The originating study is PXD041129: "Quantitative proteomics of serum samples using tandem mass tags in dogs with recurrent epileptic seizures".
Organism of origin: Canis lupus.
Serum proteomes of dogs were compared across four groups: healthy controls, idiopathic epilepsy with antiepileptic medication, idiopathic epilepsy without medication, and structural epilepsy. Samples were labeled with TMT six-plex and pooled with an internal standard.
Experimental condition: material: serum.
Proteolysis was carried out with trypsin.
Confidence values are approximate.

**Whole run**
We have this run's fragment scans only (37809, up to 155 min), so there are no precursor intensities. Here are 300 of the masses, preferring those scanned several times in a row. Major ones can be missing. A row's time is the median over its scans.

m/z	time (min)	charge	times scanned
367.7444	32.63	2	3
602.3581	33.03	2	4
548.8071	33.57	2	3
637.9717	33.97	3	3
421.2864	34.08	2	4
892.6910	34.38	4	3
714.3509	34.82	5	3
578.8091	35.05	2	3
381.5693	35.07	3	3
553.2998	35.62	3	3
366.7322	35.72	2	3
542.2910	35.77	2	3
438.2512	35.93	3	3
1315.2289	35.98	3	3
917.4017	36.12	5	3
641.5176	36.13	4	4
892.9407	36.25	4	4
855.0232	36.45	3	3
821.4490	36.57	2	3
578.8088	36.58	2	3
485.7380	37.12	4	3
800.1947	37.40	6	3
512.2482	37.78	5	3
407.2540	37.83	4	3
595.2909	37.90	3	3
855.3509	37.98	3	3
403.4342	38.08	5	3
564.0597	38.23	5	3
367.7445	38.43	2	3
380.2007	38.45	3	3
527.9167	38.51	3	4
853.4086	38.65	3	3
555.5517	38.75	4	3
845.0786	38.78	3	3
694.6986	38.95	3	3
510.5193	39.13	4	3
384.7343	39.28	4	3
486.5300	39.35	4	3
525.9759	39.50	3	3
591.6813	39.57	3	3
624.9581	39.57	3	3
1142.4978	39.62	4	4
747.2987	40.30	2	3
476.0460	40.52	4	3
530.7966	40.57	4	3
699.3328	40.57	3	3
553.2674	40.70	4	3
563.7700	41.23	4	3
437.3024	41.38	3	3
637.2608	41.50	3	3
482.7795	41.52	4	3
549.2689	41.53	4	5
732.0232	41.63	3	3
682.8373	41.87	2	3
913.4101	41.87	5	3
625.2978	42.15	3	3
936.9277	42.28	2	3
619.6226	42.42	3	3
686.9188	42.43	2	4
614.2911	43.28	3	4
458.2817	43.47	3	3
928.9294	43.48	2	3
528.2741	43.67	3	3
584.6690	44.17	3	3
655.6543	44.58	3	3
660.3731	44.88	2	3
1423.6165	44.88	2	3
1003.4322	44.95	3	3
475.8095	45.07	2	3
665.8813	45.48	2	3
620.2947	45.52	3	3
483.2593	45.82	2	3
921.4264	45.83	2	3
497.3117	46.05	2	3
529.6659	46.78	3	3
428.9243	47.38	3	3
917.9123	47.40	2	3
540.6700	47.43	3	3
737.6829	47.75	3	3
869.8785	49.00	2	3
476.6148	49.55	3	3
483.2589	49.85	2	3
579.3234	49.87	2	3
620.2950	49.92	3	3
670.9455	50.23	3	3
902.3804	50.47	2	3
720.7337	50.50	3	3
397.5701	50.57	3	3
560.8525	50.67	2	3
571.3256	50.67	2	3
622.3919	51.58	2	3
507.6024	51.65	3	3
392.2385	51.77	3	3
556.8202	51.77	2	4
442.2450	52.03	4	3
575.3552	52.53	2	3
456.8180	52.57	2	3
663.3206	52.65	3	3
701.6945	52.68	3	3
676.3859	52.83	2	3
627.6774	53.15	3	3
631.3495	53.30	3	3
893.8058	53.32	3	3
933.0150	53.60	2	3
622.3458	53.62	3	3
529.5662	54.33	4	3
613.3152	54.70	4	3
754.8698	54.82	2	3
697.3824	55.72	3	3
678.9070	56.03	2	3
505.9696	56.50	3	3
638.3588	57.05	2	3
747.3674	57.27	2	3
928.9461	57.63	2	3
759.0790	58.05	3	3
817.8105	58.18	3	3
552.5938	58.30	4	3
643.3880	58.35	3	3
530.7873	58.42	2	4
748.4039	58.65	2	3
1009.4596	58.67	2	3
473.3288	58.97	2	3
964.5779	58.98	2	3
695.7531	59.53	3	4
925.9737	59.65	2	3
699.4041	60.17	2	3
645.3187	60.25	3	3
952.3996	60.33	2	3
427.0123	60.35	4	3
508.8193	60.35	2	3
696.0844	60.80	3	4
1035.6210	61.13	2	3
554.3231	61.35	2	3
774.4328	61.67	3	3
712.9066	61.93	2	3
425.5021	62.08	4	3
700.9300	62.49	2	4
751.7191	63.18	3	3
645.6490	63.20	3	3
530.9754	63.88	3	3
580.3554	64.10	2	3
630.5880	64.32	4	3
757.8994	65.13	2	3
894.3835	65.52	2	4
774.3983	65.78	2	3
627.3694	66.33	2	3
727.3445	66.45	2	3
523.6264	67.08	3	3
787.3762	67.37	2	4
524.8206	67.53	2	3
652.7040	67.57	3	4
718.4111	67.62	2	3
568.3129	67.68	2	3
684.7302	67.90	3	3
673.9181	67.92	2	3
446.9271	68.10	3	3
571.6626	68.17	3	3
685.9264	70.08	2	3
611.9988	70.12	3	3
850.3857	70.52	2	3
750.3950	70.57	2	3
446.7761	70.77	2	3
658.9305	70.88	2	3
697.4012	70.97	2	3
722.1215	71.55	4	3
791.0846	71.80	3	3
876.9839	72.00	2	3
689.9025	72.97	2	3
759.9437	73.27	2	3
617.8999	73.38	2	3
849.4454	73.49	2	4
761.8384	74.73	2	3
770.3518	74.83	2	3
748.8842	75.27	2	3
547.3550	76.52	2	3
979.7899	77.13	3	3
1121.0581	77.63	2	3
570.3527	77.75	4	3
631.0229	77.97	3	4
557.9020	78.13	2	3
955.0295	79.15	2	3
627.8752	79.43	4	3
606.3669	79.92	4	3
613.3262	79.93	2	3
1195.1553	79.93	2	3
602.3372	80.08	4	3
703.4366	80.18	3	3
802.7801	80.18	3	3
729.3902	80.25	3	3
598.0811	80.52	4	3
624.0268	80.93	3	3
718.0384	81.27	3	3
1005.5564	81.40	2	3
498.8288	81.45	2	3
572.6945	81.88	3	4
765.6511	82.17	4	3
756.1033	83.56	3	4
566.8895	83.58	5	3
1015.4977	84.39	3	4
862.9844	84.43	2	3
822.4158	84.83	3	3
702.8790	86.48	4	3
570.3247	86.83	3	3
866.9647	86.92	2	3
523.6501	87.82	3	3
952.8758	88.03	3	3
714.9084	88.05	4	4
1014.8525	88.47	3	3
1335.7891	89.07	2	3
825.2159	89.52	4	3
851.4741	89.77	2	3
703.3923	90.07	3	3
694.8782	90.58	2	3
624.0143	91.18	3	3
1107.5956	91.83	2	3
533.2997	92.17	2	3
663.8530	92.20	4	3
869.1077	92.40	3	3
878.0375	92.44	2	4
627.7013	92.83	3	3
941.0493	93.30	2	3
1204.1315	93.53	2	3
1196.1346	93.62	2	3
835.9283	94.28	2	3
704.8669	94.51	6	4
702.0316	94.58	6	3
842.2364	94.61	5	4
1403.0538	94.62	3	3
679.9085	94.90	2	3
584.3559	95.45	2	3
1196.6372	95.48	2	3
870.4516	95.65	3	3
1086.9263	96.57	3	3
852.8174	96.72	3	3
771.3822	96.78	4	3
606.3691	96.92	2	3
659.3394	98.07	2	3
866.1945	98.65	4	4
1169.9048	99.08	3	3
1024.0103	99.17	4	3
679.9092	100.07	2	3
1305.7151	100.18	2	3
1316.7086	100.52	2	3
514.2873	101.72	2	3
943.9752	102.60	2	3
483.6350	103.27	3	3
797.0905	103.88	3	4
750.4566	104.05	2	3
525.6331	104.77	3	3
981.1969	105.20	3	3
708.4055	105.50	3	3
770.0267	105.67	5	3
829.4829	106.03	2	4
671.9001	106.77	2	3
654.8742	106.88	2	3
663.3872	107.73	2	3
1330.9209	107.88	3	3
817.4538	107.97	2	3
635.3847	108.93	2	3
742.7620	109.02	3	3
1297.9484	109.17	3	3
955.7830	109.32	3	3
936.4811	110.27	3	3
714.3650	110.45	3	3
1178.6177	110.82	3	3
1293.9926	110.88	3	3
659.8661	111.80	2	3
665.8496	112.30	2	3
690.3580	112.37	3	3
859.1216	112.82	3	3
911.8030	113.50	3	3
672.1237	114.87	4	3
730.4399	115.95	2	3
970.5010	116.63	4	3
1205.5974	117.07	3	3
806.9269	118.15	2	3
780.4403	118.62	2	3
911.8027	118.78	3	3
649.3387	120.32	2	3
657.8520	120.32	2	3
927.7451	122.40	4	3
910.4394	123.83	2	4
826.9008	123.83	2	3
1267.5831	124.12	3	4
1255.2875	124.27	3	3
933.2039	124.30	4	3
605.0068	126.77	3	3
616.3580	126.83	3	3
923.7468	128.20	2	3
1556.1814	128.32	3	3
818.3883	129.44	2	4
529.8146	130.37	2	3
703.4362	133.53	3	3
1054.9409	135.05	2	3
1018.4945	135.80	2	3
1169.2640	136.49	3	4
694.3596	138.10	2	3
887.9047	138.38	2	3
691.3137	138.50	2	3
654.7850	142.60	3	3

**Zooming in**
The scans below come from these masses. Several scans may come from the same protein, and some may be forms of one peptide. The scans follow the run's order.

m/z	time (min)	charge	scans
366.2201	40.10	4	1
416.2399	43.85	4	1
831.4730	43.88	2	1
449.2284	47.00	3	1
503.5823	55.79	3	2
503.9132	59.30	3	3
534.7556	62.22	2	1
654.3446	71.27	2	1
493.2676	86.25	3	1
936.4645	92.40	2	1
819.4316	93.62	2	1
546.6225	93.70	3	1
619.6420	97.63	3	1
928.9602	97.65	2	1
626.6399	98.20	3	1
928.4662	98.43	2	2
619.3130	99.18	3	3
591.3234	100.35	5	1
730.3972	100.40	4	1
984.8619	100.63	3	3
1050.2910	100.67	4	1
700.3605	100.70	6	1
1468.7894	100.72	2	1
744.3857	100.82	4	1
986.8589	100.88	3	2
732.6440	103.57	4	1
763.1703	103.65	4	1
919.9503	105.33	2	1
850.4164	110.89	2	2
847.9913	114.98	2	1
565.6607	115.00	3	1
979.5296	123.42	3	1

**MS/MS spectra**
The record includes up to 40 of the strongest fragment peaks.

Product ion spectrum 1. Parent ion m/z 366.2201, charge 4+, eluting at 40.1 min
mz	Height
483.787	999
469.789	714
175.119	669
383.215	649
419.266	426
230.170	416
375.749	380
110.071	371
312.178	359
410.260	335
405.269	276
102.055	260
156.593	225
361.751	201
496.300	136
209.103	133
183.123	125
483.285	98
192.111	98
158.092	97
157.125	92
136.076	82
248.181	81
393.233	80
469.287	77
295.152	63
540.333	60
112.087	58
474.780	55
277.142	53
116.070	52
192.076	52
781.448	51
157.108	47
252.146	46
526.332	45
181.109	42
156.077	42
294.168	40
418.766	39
Labelled peaks: 483.787 b4 2+; 175.119 y1; 383.215 y3; 419.266 b3 2+; 230.170 tag ion; 375.749 b2 2+; 110.071 imm. H; 312.178 y2; 410.260 b3-H2O 2+; 102.055 imm. E; 156.593 y2 2+; 496.300 y4; 209.103 int AH; 192.111 y3 2+; 158.092 y1-NH3; 136.076 imm. Y; 393.233 b1; 295.152 y2-NH3; 540.333 b5 2+; 112.087 imm. R-NH3; 474.780 b4-H2O 2+; 157.108 y1-H2O; 181.109 int AH-CO; 294.168 y2-H2O
Top hit: [TMT6plex]-YK[TMT6plex]SEIAHR
Chance of being right: 0.99

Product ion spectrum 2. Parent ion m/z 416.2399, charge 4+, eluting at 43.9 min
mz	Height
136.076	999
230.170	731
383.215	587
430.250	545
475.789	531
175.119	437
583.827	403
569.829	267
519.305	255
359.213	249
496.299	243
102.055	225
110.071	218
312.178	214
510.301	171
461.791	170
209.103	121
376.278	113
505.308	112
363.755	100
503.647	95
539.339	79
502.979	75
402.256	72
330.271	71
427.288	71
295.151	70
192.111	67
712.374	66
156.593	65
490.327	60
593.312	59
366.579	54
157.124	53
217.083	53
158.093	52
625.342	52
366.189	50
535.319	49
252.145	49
Compared with scan 1, this peptide measures about 200.08 Da heavier. Shared peaks include that scan's y1, y2, y2 2+, y3, y3 2+ and y4. Shifted by that mass, divided by the ion's charge: that scan's b1 to 593.312 (b3 here), b2 2+ to 475.789 (b4 2+ here), b3 2+ to 519.305 (b5 2+ here), b4 2+ to 583.827 (b6 2+ here).
Labelled peaks: 136.076 imm. Y; 230.170 tag ion; 383.215 y3; 430.250 b2; 475.789 b4 2+; 175.119 y1; 583.827 b6 2+; 519.305 b5 2+; 359.213 b1; 496.299 y4; 102.055 imm. E; 110.071 imm. H; 312.178 y2; 510.301 b5-H2O 2+; 209.103 int AH; 402.256 a2; 295.151 y2-NH3; 192.111 y3 2+; 712.374 y6; 156.593 y2 2+; 593.312 b3; 217.083 int SE; 158.093 y1-NH3; 625.342 y5; 366.189 y3-NH3; 535.319 y7 2+
Top hit: [TMT6plex]-EAYK[TMT6plex]SEIAHR
Chance of being right: 0.99

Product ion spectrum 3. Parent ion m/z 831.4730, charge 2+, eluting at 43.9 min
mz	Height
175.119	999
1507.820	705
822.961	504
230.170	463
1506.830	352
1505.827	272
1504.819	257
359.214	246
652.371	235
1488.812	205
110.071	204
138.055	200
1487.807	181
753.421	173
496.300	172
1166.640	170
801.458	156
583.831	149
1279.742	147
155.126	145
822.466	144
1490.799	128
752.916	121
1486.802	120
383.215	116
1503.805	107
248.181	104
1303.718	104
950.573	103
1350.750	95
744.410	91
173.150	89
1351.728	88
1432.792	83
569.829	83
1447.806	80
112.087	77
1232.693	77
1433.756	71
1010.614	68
The same neutral mass as scan 2, in a different charge state and at about the same time. Shared peaks include that scan's b1, b6 2+, y1, y3 and y4.
Labelled peaks: 175.119 y1; 822.961 prec-NH3 2+; 230.170 tag ion; 359.214 b1; 652.371 y9 2+; 1488.812 b9 13C; 110.071 imm. H; 1487.807 b9; 496.300 y4; 1166.640 b6; 583.831 b6 2+; 1279.742 b7; 822.466 prec-H2O 2+; 383.215 y3; 1303.718 y9; 950.573 b4; 1350.750 b8; 744.410 b9 2+; 112.087 imm. R-NH3; 1232.693 y8
Top hit: [TMT6plex]-EAYK[TMT6plex]SEIAHR
Chance of being right: 0.99

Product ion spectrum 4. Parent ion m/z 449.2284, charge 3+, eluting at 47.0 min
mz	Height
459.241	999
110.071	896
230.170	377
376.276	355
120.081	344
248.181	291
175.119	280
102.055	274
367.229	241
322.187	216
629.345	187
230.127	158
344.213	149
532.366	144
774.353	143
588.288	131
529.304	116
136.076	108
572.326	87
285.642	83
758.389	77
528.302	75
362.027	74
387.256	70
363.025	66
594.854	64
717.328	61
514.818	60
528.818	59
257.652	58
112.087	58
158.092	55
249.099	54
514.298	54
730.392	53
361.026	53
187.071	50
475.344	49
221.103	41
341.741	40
Labelled peaks: 459.241 b2; 110.071 imm. H; 230.170 tag ion; 120.081 imm. F; 175.119 y1; 102.055 imm. E; 322.187 y2; 629.345 b4; 230.127 y3 2+; 344.213 b1; 774.353 y6; 588.288 y4; 572.326 b3; 285.642 y4-H2O 2+; 758.389 b5; 717.328 y5; 112.087 imm. R-NH3; 158.092 y1-NH3; 730.392 a5; 187.071 int GE
Top hit: [TMT6plex]-NDLGEEHFR
Chance of being right: 0.99

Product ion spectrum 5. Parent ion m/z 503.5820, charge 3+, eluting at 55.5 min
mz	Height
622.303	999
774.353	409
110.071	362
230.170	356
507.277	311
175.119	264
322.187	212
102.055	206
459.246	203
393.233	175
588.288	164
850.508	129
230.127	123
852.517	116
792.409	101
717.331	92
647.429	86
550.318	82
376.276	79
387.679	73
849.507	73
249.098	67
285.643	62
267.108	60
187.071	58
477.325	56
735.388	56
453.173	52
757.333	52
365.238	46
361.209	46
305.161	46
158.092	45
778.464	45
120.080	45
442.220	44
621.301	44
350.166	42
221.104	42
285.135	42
Against scan 4, the neutral mass is about 163.06 Da heavier. Recurring here: that scan's y1, y2, y3 2+, y4, y5 and y6. Moved by the same mass: scan 4's b1 to 507.277 (b2 here), b2 to 622.303 (b3 here), b3 to 735.388 (b4 here), b4 to 792.409 (b5 here).
Labelled peaks: 622.303 b3; 774.353 y6; 110.071 imm. H; 230.170 tag ion; 507.277 b2; 175.119 y1; 322.187 y2; 102.055 imm. E; 459.246 y3; 393.233 b1; 588.288 y4; 230.127 y3 2+; 792.409 b5; 717.331 y5; 387.679 y6 2+; 249.098 int EH-H2O; 285.643 y4-H2O 2+; 267.108 int EH; 187.071 int GE; 735.388 b4; 453.173 int GEEH; 757.333 y6-NH3; 365.238 a1; 305.161 y2-NH3; 158.092 y1-NH3; 120.080 imm. F; 442.220 y3-NH3; 350.166 y5-H2O 2+; 285.135 int HF
Top hit: [TMT6plex]-YNDLGEEHFR
Chance of being right: 0.99

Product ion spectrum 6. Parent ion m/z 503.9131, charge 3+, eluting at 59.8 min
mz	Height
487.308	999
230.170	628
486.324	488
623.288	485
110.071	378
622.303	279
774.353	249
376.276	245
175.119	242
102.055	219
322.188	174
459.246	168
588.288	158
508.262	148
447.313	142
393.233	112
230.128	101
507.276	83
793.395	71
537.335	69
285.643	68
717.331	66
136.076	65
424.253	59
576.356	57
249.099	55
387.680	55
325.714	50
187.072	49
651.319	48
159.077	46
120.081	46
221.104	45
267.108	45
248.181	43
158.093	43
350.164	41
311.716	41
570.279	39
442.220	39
Relative to scan 5, this peptide measures about 0.99 Da heavier. Shared peaks include scan 5's y1, y2, y3, y3 2+, y4, y5, y6 and y6 2+. Moved by the same mass: scan 5's b2 to 508.262, b3 to 623.288, b5 to 793.395.
Labelled peaks: 230.170 tag ion; 623.288 b3; 110.071 imm. H; 774.353 y6; 175.119 y1; 102.055 imm. E; 322.188 y2; 459.246 y3; 588.288 y4; 508.262 b2; 393.233 b1; 230.128 y3 2+; 793.395 b5; 285.643 y4-H2O 2+; 717.331 y5; 136.076 imm. Y; 249.099 int EH-H2O; 387.680 y6 2+; 187.072 int GE; 159.077 int GE-CO; 120.081 imm. F; 267.108 int EH; 158.093 y1-NH3; 350.164 y5-H2O 2+; 570.279 y4-H2O; 442.220 y3-NH3
Top hit: [TMT6plex]-YN[Deamidated]DLGEEHFR
Chance of being right: 0.95

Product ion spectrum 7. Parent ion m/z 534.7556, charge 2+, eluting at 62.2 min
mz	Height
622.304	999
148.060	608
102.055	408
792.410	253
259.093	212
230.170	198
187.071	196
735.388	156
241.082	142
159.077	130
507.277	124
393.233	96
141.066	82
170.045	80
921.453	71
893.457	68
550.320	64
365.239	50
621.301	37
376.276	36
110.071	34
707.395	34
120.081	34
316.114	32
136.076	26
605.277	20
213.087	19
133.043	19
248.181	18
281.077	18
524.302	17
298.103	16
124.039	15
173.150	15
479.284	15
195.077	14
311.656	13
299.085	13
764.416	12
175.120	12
Relative to scan 5, the neutral mass is about 440.23 Da lighter. Recurring here: scan 5's b1, b2, b3, b4 and b5. Shifted by that mass: scan 5's y4 to 148.060 (y1 here).
Labelled peaks: 622.304 b3; 148.060 y1; 102.055 imm. E; 792.410 b5; 259.093 y2-H2O; 230.170 tag ion; 187.071 int GE; 735.388 b4; 159.077 int GE-CO; 507.277 b2; 393.233 b1; 921.453 b6; 893.457 a6; 365.239 a1; 707.395 a4; 316.114 y3-H2O; 136.076 imm. Y; 605.277 b3-NH3; 479.284 a2; 764.416 a5
Top hit: [TMT6plex]-YNDLGEE
Chance of being right: 0.99

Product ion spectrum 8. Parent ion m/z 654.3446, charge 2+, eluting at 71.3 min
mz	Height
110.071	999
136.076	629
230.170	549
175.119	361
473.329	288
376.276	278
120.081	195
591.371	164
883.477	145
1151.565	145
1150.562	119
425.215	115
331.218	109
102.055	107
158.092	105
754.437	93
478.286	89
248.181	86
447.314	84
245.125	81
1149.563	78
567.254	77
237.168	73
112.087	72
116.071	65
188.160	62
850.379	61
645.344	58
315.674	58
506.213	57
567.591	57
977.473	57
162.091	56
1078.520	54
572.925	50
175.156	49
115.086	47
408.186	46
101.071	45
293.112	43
Labelled peaks: 136.076 imm. Y; 230.170 tag ion; 175.119 y1; 120.081 imm. F; 591.371 b3; 883.477 b5; 425.215 y3; 331.218 b1; 102.055 imm. E; 158.092 y1-NH3; 754.437 b4; 478.286 b2; 245.125 y2-NH3; 112.087 imm. R-NH3; 645.344 prec-H2O 2+; 977.473 y7; 408.186 y3-NH3
Top hit: [TMT6plex]-TFLYEYSR
Chance of being right: 0.99

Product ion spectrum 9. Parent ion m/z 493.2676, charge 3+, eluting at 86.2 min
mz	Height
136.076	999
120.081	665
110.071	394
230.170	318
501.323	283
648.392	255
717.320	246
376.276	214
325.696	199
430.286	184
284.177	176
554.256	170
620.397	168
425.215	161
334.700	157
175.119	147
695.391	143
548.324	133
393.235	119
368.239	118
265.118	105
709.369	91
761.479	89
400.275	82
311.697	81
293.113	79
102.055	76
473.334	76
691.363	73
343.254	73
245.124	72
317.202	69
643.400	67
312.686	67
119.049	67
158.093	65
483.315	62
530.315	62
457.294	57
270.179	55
Compared with scan 8, this peptide measures about 170.11 Da heavier. Shared peaks include that scan's y1 and y3. Moved by the same mass: scan 8's b1 to 501.323 (b3 here), b2 to 648.392 (b4 here), b3 to 761.479 (b5 here).
Labelled peaks: 136.076 imm. Y; 120.081 imm. F; 230.170 tag ion; 501.323 b3; 648.392 b4; 717.320 y5; 554.256 y4; 620.397 a4; 425.215 y3; 175.119 y1; 265.118 int YE-CO; 761.479 b5; 400.275 b2; 293.113 int YE; 102.055 imm. E; 473.334 a3; 343.254 b1; 245.124 y2-NH3; 158.093 y1-NH3; 483.315 b3-H2O
Top hit: [TMT6plex]-LGTFLYEYSR
Chance of being right: 0.99

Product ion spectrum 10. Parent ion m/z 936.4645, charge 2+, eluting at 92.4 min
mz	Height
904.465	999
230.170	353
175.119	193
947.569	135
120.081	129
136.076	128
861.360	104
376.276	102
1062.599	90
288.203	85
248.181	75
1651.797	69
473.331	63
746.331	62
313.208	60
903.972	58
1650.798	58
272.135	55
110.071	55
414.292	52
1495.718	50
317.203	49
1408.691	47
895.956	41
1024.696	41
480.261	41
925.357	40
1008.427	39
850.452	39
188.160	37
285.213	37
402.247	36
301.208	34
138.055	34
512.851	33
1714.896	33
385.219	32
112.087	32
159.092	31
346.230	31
Labelled peaks: 904.465 prec-CH4SO 2+; 230.170 tag ion; 175.119 y1; 947.569 y8; 120.081 imm. F; 861.360 b6-CH4SO; 1062.599 y9; 746.331 b5-CH4SO; 272.135 y2-NH3; 1495.718 y13; 1408.691 y12; 925.357 b6; 1008.427 b7-CH4SO; 402.247 y3; 385.219 y3-NH3; 112.087 imm. R-NH3
Top hit: [TMT6plex]-M[Oxidation]SC[Carbamidomethyl]ADDFLSVVLNR
Chance of being right: 0.90

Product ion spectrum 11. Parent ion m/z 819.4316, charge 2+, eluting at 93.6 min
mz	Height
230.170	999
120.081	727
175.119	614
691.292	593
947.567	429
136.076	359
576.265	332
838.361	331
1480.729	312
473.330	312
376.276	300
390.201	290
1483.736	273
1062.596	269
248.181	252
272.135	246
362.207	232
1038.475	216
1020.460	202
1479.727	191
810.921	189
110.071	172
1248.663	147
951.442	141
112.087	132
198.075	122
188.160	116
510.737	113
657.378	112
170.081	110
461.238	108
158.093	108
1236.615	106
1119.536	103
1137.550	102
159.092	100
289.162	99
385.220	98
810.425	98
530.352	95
Against scan 10, the neutral mass is about 234.07 Da lighter. Recurring here: that scan's y1, y8 and y9. Moved by the same mass: that scan's b6 to 691.292 (b4 here).
Labelled peaks: 230.170 tag ion; 120.081 imm. F; 175.119 y1; 691.292 b4; 947.567 y8; 576.265 b3; 838.361 b5; 390.201 b1; 1062.596 y9; 272.135 y2-NH3; 362.207 a1; 1038.475 b7; 1020.460 b7-H2O; 810.921 prec-NH3 2+; 1248.663 y11; 951.442 b6; 112.087 imm. R-NH3; 461.238 b2; 158.093 y1-NH3; 1236.615 b9; 1119.536 b8-H2O; 1137.550 b8; 289.162 y2; 385.220 y3-NH3; 810.425 prec-H2O 2+
Top hit: [TMT6plex]-C[Carbamidomethyl]ADDFLSVVLNR
Chance of being right: 0.99

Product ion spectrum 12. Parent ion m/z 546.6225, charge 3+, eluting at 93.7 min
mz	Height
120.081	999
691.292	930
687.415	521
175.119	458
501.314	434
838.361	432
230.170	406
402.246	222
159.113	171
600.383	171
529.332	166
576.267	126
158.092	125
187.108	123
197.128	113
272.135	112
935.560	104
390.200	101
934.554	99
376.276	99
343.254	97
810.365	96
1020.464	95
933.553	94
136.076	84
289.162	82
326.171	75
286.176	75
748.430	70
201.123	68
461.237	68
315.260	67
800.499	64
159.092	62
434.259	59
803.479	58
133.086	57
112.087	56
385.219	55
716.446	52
The same neutral mass as scan 11, at another charge and at about the same time. The peaks in common include scan 11's b1, b2, b3, b4, b5, y1 and y2.
Labelled peaks: 120.081 imm. F; 691.292 b4; 687.415 y6; 175.119 y1; 501.314 y4; 838.361 b5; 230.170 tag ion; 402.246 y3; 159.113 int SV-CO; 600.383 y5; 576.267 b3; 158.092 y1-NH3; 187.108 int SV; 272.135 y2-NH3; 390.200 b1; 810.365 a5; 1020.464 b7-H2O; 289.162 y2; 286.176 int SVV; 201.123 int LS; 461.237 b2; 800.499 y7; 112.087 imm. R-NH3; 385.219 y3-NH3
Top hit: [TMT6plex]-C[Carbamidomethyl]ADDFLSVVLNR
Chance of being right: 0.99

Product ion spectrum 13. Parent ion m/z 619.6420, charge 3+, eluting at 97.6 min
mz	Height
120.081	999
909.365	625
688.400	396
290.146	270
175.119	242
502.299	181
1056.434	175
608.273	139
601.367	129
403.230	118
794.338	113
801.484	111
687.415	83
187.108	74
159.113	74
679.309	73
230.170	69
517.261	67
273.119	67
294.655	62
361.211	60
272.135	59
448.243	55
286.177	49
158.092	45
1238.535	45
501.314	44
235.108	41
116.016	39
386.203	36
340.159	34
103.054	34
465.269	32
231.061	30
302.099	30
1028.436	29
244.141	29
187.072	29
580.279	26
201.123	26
Labelled peaks: 120.081 imm. F; 909.365 b6; 688.400 y6; 290.146 y2; 175.119 y1; 502.299 y4; 1056.434 b7; 608.273 b3; 601.367 y5; 403.230 y3; 794.338 b5; 801.484 y7; 187.108 int SV; 159.113 int SV-CO; 679.309 b4; 230.170 tag ion; 273.119 y2-NH3; 361.211 b1; 272.135 y2-H2O; 448.243 b2; 286.177 int SVV; 158.092 y1-NH3; 1238.535 b9-H2O; 386.203 y3-NH3; 231.061 int DD; 302.099 int ADD; 1028.436 a7; 187.072 int AD; 580.279 a3; 201.123 int LS
Top hit: [TMT6plex]-MSC[Carbamidomethyl]ADDFLSVVLN[Deamidated]R
Chance of being right: 0.99

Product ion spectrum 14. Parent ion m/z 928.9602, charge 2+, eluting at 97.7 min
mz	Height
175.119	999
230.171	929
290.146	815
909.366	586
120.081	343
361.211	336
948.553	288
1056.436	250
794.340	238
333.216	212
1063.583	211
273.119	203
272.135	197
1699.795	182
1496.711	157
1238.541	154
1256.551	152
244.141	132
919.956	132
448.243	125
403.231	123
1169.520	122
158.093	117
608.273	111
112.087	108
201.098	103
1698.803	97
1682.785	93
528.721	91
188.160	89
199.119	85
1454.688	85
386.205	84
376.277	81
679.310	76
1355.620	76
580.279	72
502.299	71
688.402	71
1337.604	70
The same neutral mass as scan 13, at another charge and at about the same time. The peaks in common include scan 13's b5, b6, b7, y1, y2, y3, y4 and y6.
Labelled peaks: 175.119 y1; 230.171 tag ion; 290.146 y2; 909.366 b6; 120.081 imm. F; 361.211 b1; 948.553 y8; 1056.436 b7; 794.340 b5; 333.216 a1; 1063.583 y9; 273.119 y2-NH3; 272.135 y2-H2O; 1496.711 y13; 1238.541 b9-H2O; 1256.551 b9; 919.956 prec-H2O 2+; 448.243 b2; 403.231 y3; 1169.520 b8; 158.093 y1-NH3; 608.273 b3; 112.087 imm. R-NH3; 1454.688 b11; 386.205 y3-NH3; 679.310 b4; 1355.620 b10; 580.279 a3; 502.299 y4; 688.402 y6; 1337.604 b10-H2O
Top hit: [TMT6plex]-MSC[Carbamidomethyl]ADDFLSVVLN[Deamidated]R
Chance of being right: 0.99

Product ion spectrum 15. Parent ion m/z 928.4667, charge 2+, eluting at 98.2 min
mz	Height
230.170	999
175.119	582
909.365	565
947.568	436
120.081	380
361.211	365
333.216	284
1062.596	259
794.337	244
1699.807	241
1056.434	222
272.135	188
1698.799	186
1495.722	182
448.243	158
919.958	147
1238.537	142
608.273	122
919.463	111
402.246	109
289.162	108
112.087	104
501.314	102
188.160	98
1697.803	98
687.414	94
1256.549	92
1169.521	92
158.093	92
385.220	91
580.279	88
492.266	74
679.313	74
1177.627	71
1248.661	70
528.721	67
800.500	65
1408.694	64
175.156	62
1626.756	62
Relative to scan 13, this peptide measures about 0.99 Da lighter. The peaks in common include that scan's b1, b2, b3, b4, b5, b6, b7 and y1. Moved by the same mass: scan 13's y2 to 289.162, y3 to 402.246, y4 to 501.314, y6 to 687.414, y7 to 800.500.
Labelled peaks: 230.170 tag ion; 175.119 y1; 909.365 b6; 947.568 y8; 120.081 imm. F; 361.211 b1; 333.216 a1; 1062.596 y9; 794.337 b5; 1056.434 b7; 272.135 y2-NH3; 1495.722 y13; 448.243 b2; 919.958 prec-NH3 2+; 1238.537 b9-H2O; 608.273 b3; 919.463 prec-H2O 2+; 402.246 y3; 289.162 y2; 112.087 imm. R-NH3; 501.314 y4; 687.414 y6; 1256.549 b9; 1169.521 b8; 158.093 y1-NH3; 385.220 y3-NH3; 580.279 a3; 679.313 b4; 1177.627 y10; 1248.661 y11; 800.500 y7; 1408.694 y12
Top hit: [TMT6plex]-MSC[Carbamidomethyl]ADDFLSVVLNR
Chance of being right: 0.99

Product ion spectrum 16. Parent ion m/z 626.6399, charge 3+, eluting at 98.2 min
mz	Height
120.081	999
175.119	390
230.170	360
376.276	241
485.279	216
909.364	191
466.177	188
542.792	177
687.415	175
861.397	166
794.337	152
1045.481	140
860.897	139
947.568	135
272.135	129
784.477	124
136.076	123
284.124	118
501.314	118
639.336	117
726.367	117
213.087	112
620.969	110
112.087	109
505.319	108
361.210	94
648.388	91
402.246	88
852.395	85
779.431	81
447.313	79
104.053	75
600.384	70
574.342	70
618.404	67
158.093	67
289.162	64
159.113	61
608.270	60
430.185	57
Compared with scan 15, this peptide measures about 21.98 Da heavier. Shared peaks include that scan's b3, b5, y1, y2, y3, y4, y6 and y8.
Labelled peaks: 120.081 imm. F; 175.119 y1; 230.170 tag ion; 542.792 y9 2+; 687.415 y6; 794.337 b5; 947.568 y8; 272.135 y2-NH3; 501.314 y4; 620.969 prec-NH3 3+; 112.087 imm. R-NH3; 361.210 b1; 402.246 y3; 104.053 imm. M; 600.384 y5; 158.093 y1-NH3; 289.162 y2; 608.270 b3
Top hit: [TMT6plex]-MSC[Carbamidomethyl]ADDFLSVVLNR + a sodium ion in place of a proton (+21.982 Da) (site open)
Chance of being right: 0.90

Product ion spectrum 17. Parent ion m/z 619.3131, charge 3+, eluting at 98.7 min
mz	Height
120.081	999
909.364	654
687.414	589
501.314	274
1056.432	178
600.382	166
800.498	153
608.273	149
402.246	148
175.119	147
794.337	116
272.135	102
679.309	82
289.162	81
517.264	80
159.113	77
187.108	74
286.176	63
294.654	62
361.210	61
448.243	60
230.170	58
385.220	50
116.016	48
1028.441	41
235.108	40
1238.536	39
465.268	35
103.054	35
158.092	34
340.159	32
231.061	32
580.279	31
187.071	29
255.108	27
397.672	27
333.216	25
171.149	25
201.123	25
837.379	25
The same neutral mass as scan 15, at another charge and at about the same time. Shared peaks include that scan's b6, b7, y1, y2, y3, y4, y6 and y7.
Labelled peaks: 120.081 imm. F; 909.364 b6; 687.414 y6; 501.314 y4; 1056.432 b7; 600.382 y5; 800.498 y7; 608.273 b3; 402.246 y3; 175.119 y1; 794.337 b5; 272.135 y2-NH3; 679.309 b4; 289.162 y2; 159.113 int SV-CO; 187.108 int SV; 286.176 int SVV; 361.210 b1; 448.243 b2; 230.170 tag ion; 385.220 y3-NH3; 1028.441 a7; 1238.536 b9-H2O; 158.092 y1-NH3; 231.061 int DD; 580.279 a3; 187.071 int AD; 333.216 a1; 201.123 int LS
Top hit: [TMT6plex]-MSC[Carbamidomethyl]ADDFLSVVLNR
Chance of being right: 0.99

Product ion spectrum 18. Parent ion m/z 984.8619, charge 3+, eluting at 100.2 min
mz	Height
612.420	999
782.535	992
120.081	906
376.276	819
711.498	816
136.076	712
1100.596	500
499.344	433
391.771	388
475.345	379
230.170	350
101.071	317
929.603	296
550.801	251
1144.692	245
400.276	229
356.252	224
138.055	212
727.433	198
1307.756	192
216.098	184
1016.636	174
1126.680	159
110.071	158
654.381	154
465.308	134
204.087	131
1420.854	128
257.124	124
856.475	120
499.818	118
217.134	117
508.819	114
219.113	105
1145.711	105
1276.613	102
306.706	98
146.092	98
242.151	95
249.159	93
Labelled peaks: no assignments
Top hit: unknown

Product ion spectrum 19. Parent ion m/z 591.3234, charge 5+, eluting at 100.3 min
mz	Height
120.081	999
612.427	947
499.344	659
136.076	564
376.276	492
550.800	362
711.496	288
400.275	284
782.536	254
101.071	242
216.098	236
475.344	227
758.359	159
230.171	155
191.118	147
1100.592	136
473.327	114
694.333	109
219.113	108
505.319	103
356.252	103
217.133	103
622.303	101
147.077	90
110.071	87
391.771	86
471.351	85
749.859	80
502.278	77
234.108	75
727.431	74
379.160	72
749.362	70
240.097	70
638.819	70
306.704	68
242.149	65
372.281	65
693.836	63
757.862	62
Labelled peaks: no assignments
Top hit: no reliable match

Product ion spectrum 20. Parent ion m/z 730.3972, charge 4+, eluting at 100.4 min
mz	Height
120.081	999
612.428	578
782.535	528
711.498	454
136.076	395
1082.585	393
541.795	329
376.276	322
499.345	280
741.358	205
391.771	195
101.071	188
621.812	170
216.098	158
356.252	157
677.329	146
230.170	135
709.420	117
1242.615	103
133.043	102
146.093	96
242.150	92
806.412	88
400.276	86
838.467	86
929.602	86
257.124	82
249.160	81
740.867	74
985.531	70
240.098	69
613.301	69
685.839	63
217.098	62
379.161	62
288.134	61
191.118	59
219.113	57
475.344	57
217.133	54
Labelled peaks: 120.081 imm. F; 612.428 b4; 782.535 b6; 711.498 b5; 136.076 imm. Y; 1082.585 y7; 541.795 y7 2+; 376.276 y1; 499.345 b3; 741.358 y10-NH3 2+; 101.071 imm. Q; 621.812 y8 2+; 216.098 int SQ; 677.329 y9-NH3 2+; 230.170 tag ion; 709.420 y4; 1242.615 y8; 133.043 imm. C(cam); 242.150 int LQ; 806.412 y11 2+; 400.276 b2; 838.467 y5; 929.602 b7; 257.124 int QQ; 740.867 y10-H2O 2+; 985.531 y6; 613.301 y8-NH3 2+; 685.839 y9 2+; 379.161 int SQY; 191.118 int AF-CO; 219.113 int AF; 475.344 y2
Top hit: [TMT6plex]-GLVLVAFSQYLQQC[Carbamidomethyl]PFED[Dehydrated]HVK[TMT6plex]
Chance of being right: 0.80
Close rivals: [TMT6plex]-GLVLVAFSQYLQQC[Carbamidomethyl]PFE[Dehydrated]DHVK[TMT6plex] [0.05]
Too few site-determining ions to place the modification firmly.

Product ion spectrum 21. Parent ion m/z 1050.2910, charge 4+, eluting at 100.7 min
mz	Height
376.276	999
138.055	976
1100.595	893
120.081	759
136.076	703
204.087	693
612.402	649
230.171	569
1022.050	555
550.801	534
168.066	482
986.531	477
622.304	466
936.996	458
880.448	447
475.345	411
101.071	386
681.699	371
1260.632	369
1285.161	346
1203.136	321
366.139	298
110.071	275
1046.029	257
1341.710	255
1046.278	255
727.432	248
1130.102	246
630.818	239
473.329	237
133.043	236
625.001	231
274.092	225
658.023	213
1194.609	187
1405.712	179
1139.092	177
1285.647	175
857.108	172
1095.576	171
Labelled peaks: 376.276 y1; 1100.595 y7; 120.081 imm. F; 136.076 imm. Y; 612.402 y3; 230.171 tag ion; 1022.050 b16 2+; 550.801 y7 2+; 986.531 b15 2+; 622.304 b3; 936.996 b14 2+; 880.448 b13 2+; 475.345 y2; 101.071 imm. Q; 681.699 b16 3+; 1260.632 y8; 1203.136 b19 2+; 110.071 imm. H; 727.432 y4; 1130.102 b18-H2O 2+; 630.818 y8 2+; 133.043 imm. C(cam); 625.001 b14 3+; 658.023 b15 3+; 1194.609 b19-NH3 2+; 1139.092 b18 2+; 1095.576 b17 2+
Top hit: [TMT6plex]-YNDLGEEHFRGLVLVAFSQYLQQC[Carbamidomethyl]PFEDHVK[TMT6plex] at M+1
Chance of being right: 0.80
Close rivals: something unlisted [0.20]

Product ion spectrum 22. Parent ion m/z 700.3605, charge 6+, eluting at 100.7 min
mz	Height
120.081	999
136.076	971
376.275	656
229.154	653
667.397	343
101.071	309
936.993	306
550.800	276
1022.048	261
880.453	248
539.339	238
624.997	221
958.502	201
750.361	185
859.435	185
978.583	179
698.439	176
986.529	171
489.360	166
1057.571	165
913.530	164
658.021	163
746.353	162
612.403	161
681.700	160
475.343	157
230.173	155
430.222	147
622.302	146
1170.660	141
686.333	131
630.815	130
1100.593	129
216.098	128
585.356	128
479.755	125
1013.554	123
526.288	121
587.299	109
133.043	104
Labelled peaks: 120.081 imm. F; 136.076 imm. Y; 376.275 y1; 101.071 imm. Q; 936.993 b14 2+; 550.800 y7 2+; 1022.048 b16 2+; 880.453 b13 2+; 624.997 b14 3+; 750.361 y10-NH3 2+; 986.529 b15 2+; 658.021 b15 3+; 612.403 y3; 681.700 b16 3+; 475.343 y2; 622.302 b3; 686.333 y9-NH3 2+; 630.815 y8 2+; 1100.593 y7; 216.098 int SQ; 587.299 b13 3+; 133.043 imm. C(cam)
Top hit: [TMT6plex]-YNDLGEEHFRGLVLVAFSQYLQQC[Carbamidomethyl]PFEDHVK[TMT6plex]
Chance of being right: 0.90

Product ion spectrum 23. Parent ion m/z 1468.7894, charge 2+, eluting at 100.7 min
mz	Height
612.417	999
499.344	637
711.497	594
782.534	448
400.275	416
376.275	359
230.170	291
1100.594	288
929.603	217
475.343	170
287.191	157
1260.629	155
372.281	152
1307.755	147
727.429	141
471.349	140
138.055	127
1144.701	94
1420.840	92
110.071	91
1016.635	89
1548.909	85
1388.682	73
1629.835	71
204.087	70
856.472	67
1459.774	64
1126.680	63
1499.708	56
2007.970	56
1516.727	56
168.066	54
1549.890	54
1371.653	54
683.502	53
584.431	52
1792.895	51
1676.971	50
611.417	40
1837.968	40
Compared with scan 22, the neutral mass is about 1260.56 Da lighter. Shared peaks include that scan's y1, y2 and y7.
Labelled peaks: 499.344 b3; 711.497 b5; 782.534 b6; 400.275 b2; 376.275 y1; 230.170 tag ion; 1100.594 y7; 929.603 b7; 475.343 y2; 287.191 b1; 1260.629 y8; 372.281 a2; 1307.755 b10; 727.429 y4; 471.349 a3; 1144.701 b9; 1420.840 b11; 110.071 imm. H; 1016.635 b8; 1548.909 b12; 1388.682 y9; 1629.835 y11; 856.472 y5; 1459.774 prec-H2O 2+; 1126.680 b9-H2O; 1499.708 y10-NH3; 2007.970 y14; 1371.653 y9-NH3; 683.502 a5; 1792.895 y12; 1676.971 b13
Top hit: [TMT6plex]-GLVLVAFSQYLQQC[Carbamidomethyl]PFEDHVK[TMT6plex]
Chance of being right: 0.99

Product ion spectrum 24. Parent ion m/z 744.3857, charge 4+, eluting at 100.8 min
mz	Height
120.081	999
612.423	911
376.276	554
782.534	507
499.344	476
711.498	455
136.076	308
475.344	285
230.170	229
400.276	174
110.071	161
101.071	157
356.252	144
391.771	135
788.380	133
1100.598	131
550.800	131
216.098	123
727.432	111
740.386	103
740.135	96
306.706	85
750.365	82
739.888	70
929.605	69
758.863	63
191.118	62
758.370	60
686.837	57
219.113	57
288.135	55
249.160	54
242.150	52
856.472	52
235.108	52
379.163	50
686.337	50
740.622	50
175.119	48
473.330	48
Labelled peaks: no assignments
Top hit: unidentified

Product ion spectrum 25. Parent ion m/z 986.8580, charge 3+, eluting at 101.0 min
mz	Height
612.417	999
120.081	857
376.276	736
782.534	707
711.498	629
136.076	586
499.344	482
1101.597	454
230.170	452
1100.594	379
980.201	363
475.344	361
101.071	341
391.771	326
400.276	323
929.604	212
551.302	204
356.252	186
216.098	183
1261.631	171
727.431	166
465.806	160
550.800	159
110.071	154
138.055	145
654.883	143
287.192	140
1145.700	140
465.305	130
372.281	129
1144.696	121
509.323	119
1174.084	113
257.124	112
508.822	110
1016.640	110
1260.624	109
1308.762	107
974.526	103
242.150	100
Labelled peaks: no assignments
Top hit: no confident match

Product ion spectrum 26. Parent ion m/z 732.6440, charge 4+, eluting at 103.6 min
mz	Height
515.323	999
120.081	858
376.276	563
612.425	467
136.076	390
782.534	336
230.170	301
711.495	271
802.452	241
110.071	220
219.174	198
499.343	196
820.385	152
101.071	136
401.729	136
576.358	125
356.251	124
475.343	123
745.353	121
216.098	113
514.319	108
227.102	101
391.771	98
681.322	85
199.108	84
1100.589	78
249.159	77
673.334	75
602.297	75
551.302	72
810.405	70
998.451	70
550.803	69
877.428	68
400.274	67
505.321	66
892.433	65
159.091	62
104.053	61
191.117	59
Labelled peaks: 120.081 imm. F; 376.276 y1; 612.425 b4; 136.076 imm. Y; 782.534 b6; 230.170 tag ion; 711.495 b5; 110.071 imm. H; 499.343 b3; 101.071 imm. Q; 475.343 y2; 745.353 y10-H2O 2+; 216.098 int SQ; 681.322 y9-H2O 2+; 1100.589 y7; 551.302 y7 2+ 13C; 810.405 y18 3+; 550.803 y7 2+; 400.274 b2; 892.433 y12 2+
Top hit: [TMT6plex]-GLVLVAFSQYLQQC[Trioxidation]PFEDHVK[TMT6plex]
Chance of being right: 0.30
Close rivals: something unlisted [0.70]

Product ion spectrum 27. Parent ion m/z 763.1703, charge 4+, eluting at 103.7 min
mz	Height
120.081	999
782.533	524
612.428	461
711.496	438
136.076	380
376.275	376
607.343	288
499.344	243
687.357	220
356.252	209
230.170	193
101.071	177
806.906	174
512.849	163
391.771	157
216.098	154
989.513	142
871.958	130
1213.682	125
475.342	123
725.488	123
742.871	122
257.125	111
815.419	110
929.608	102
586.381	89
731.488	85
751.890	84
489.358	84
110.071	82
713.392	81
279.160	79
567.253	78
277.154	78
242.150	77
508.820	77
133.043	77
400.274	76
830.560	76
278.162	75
Relative to scan 23, this peptide measures about 113.09 Da heavier. Recurring here: scan 23's b2, b3, b5, b6 and b7. Shifted by that mass: scan 23's y1 to 489.358 (y2 here), y7 to 1213.682 (y8 here).
Labelled peaks: 120.081 imm. F; 782.533 b6; 612.428 b4; 711.496 b5; 136.076 imm. Y; 607.343 y8 2+; 499.344 b3; 687.357 y9 2+; 230.170 tag ion; 101.071 imm. Q; 806.906 y11-NH3 2+; 216.098 int SQ; 871.958 y12 2+; 1213.682 y8; 725.488 y4; 742.871 y10-NH3 2+; 257.125 int QQ; 815.419 y11 2+; 929.608 b7; 489.358 y2; 110.071 imm. H; 277.154 int YL; 242.150 int LQ; 133.043 imm. C(cam); 400.274 b2
Top hit: [TMT6plex]-GLVLVAFSQYLQQC[Carbamidomethyl]PFEDHVK[TMT6plex]L
Chance of being right: 0.99

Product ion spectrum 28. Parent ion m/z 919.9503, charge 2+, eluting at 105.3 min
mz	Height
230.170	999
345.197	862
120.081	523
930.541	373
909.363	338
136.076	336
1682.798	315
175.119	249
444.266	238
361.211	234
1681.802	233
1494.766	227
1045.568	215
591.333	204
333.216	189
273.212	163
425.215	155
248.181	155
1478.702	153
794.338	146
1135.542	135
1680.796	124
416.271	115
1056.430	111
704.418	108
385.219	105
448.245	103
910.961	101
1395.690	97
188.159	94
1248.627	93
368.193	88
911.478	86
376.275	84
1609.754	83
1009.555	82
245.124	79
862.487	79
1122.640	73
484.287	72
Compared with scan 17, the neutral mass is about 17.03 Da lighter. Shared peaks include that scan's b1, b2, b5, b6, b7 and y1. Shifted by that mass: scan 17's y3 to 385.219, y4 to 484.287.
Labelled peaks: 230.170 tag ion; 120.081 imm. F; 930.541 y8; 909.363 b6; 175.119 y1; 361.211 b1; 1045.568 y9; 333.216 a1; 1478.702 y13; 794.338 b5; 1056.430 b7; 385.219 y3; 448.245 b2; 368.193 y3-NH3; 484.287 y4
Top hit: [TMT6plex]-MSC[Carbamidomethyl]ADDFLSVVLN[Ammonia-loss]R
Chance of being right: 0.75
Close rivals: something unlisted [0.25]

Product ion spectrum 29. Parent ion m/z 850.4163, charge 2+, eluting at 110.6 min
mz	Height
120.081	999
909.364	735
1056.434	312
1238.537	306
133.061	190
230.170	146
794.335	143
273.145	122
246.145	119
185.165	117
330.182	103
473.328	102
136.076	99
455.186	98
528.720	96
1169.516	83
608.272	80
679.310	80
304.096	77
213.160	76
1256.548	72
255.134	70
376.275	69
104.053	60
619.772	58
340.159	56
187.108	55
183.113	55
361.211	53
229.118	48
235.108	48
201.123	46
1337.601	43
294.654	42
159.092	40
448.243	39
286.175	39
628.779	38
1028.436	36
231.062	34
Relative to scan 17, the neutral mass is about 156.10 Da lighter. Shared peaks include scan 17's b1, b2, b3, b4, b5, b6 and b7. Shifted by that mass: that scan's y2 to 133.061 (y1 here), y3 to 246.145 (y2 here).
Labelled peaks: 120.081 imm. F; 909.364 b6; 1056.434 b7; 1238.537 b9-H2O; 133.061 y1; 230.170 tag ion; 794.335 b5; 246.145 y2; 185.165 int VL-CO; 1169.516 b8; 608.272 b3; 679.310 b4; 213.160 int VL; 1256.548 b9; 104.053 imm. M; 187.108 int SV; 183.113 int LS-H2O; 361.211 b1; 229.118 y2-NH3; 201.123 int LS; 1337.601 b10-H2O; 448.243 b2; 286.175 int SVV; 1028.436 a7; 231.062 int DD
Top hit: [TMT6plex]-MSC[Carbamidomethyl]ADDFLSVVLN
Chance of being right: 0.99

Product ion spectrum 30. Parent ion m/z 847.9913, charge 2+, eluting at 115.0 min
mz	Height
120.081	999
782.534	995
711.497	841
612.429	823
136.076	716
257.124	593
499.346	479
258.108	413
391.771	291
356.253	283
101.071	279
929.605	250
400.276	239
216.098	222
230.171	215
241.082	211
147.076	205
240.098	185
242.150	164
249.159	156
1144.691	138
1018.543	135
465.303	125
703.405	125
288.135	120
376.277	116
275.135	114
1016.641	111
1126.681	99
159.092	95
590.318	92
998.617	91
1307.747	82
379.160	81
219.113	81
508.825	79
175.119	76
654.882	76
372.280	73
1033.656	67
Against scan 23, the neutral mass is about 1241.60 Da lighter. Shared peaks include scan 23's b2, b3, b5, b6, b7, b8, b9 and b10.
Labelled peaks: 120.081 imm. F; 782.534 b6; 711.497 b5; 612.429 b4; 136.076 imm. Y; 257.124 y2-H2O; 499.346 b3; 258.108 y2-NH3; 101.071 imm. Q; 929.605 b7; 400.276 b2; 216.098 int SQ; 230.171 tag ion; 147.076 y1; 242.150 int LQ; 1144.691 b9; 275.135 y2; 1016.641 b8; 1126.681 b9-H2O; 998.617 b8-H2O; 1307.747 b10; 379.160 int SQY; 219.113 int AF; 372.280 a2
Top hit: [TMT6plex]-GLVLVAFSQYLQQ
Chance of being right: 0.99

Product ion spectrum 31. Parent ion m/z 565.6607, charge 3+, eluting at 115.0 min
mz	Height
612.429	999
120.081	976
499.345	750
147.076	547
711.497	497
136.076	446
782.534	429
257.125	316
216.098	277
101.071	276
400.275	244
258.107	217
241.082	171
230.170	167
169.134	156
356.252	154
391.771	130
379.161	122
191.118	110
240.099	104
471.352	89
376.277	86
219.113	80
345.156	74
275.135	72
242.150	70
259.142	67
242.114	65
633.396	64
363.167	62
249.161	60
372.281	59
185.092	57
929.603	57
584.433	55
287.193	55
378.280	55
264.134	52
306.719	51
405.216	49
The same neutral mass as scan 30, in a different charge state and at about the same time. The peaks in common include scan 30's b2, b3, b4, b5, b6, b7, y1 and y2.
Labelled peaks: 612.429 b4; 120.081 imm. F; 499.345 b3; 147.076 y1; 711.497 b5; 136.076 imm. Y; 782.534 b6; 257.125 y2-H2O; 216.098 int SQ; 101.071 imm. Q; 400.275 b2; 258.107 y2-NH3; 230.170 tag ion; 379.161 int SQY; 191.118 int AF-CO; 471.352 a3; 219.113 int AF; 345.156 int FSQ-H2O; 275.135 y2; 242.150 int LQ; 363.167 int FSQ; 372.281 a2; 929.603 b7; 584.433 a4; 287.193 b1; 405.216 int QYL
Top hit: [TMT6plex]-GLVLVAFSQYLQQ
Chance of being right: 0.99

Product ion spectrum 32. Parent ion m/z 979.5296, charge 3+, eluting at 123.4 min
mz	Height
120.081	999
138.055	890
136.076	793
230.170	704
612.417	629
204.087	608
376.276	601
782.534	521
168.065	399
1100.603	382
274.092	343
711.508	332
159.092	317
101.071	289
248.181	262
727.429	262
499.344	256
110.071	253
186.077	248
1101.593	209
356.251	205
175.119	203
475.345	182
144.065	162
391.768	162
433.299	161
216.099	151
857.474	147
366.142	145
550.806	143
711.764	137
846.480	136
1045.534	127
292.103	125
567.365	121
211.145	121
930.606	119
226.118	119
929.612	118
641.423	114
The same neutral mass as scan 23, in a different charge state, but 23 min later. Shared peaks include that scan's b3, b5, b6, b7, y1, y2, y4 and y7.
Labelled peaks: 120.081 imm. F; 136.076 imm. Y; 230.170 tag ion; 612.417 b4; 376.276 y1; 782.534 b6; 1100.603 y7; 711.508 b5; 101.071 imm. Q; 727.429 y4; 499.344 b3; 110.071 imm. H; 475.345 y2; 216.099 int SQ; 550.806 y7 2+; 929.612 b7
Top hit: [TMT6plex]-GLVLVAFSQYLQQC[Carbamidomethyl]PFEDHVK[TMT6plex]
Chance of being right: 0.90

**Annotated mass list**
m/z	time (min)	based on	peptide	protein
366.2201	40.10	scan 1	[TMT6plex]-YK[TMT6plex]SEIAHR	ALB
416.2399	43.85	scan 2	[TMT6plex]-EAYK[TMT6plex]SEIAHR	ALB
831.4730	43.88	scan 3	[TMT6plex]-EAYK[TMT6plex]SEIAHR	ALB
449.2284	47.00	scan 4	[TMT6plex]-NDLGEEHFR	ALB
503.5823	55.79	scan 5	[TMT6plex]-YNDLGEEHFR	ALB
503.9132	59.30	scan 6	[TMT6plex]-YN[Deamidated]DLGEEHFR	ALB
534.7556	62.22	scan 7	[TMT6plex]-YNDLGEE	ALB
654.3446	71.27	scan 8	[TMT6plex]-TFLYEYSR	a variant or close relative of ALB
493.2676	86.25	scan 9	[TMT6plex]-LGTFLYEYSR	a variant or close relative of ALB
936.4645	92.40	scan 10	[TMT6plex]-M[Oxidation]SC[Carbamidomethyl]ADDFLSVVLNR	a variant or close relative of ALB
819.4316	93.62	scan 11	[TMT6plex]-C[Carbamidomethyl]ADDFLSVVLNR	a variant or close relative of ALB
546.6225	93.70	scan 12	[TMT6plex]-C[Carbamidomethyl]ADDFLSVVLNR	a variant or close relative of ALB
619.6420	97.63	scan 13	[TMT6plex]-MSC[Carbamidomethyl]ADDFLSVVLN[Deamidated]R	a variant or close relative of ALB
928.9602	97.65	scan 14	[TMT6plex]-MSC[Carbamidomethyl]ADDFLSVVLN[Deamidated]R	a variant or close relative of ALB
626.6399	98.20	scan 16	[TMT6plex]-MSC[Carbamidomethyl]ADDFLSVVLNR with a sodium ion in place of a proton (+21.982 Da); the site is not settled	a variant or close relative of ALB
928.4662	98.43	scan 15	[TMT6plex]-MSC[Carbamidomethyl]ADDFLSVVLNR	a variant or close relative of ALB
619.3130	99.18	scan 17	[TMT6plex]-MSC[Carbamidomethyl]ADDFLSVVLNR	a variant or close relative of ALB
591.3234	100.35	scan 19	no label	-
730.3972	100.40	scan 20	[TMT6plex]-GLVLVAFSQYLQQC[Carbamidomethyl]PFED[Dehydrated]HVK[TMT6plex] (site uncertain)	ALB
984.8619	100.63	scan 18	no label	-
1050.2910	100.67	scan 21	[TMT6plex]-YNDLGEEHFRGLVLVAFSQYLQQC[Carbamidomethyl]PFEDHVK[TMT6plex] at M+1 (uncertain)	ALB, if the peptide is right
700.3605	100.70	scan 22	[TMT6plex]-YNDLGEEHFRGLVLVAFSQYLQQC[Carbamidomethyl]PFEDHVK[TMT6plex]	ALB
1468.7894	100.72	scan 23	[TMT6plex]-GLVLVAFSQYLQQC[Carbamidomethyl]PFEDHVK[TMT6plex]	ALB
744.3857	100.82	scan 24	no label	-
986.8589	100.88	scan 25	no label	-
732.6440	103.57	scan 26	[TMT6plex]-GLVLVAFSQYLQQC[Trioxidation]PFEDHVK[TMT6plex] (only a guess)	ALB, if the peptide is right
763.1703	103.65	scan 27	[TMT6plex]-GLVLVAFSQYLQQC[Carbamidomethyl]PFEDHVK[TMT6plex]L	ALB
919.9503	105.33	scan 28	[TMT6plex]-MSC[Carbamidomethyl]ADDFLSVVLN[Ammonia-loss]R (uncertain)	a variant or close relative of ALB, if the peptide is right
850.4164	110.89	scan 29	[TMT6plex]-MSC[Carbamidomethyl]ADDFLSVVLN	a variant or close relative of ALB
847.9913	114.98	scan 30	[TMT6plex]-GLVLVAFSQYLQQ	ALB
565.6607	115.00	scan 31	[TMT6plex]-GLVLVAFSQYLQQ	ALB
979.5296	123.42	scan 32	[TMT6plex]-GLVLVAFSQYLQQC[Carbamidomethyl]PFEDHVK[TMT6plex]	ALB

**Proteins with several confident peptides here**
- Scans 1, 2, 3, 4, 5, 6, 7, 8, 9, 10, 11, 12, 13, 14, 15, 16, 17, 20, 22, 23, 27, 29, 30, 31 and 32: 14 peptides of Albumin (ALB, P49822) or of its close relatives. Scans 21, 26 and 28 may belong here too.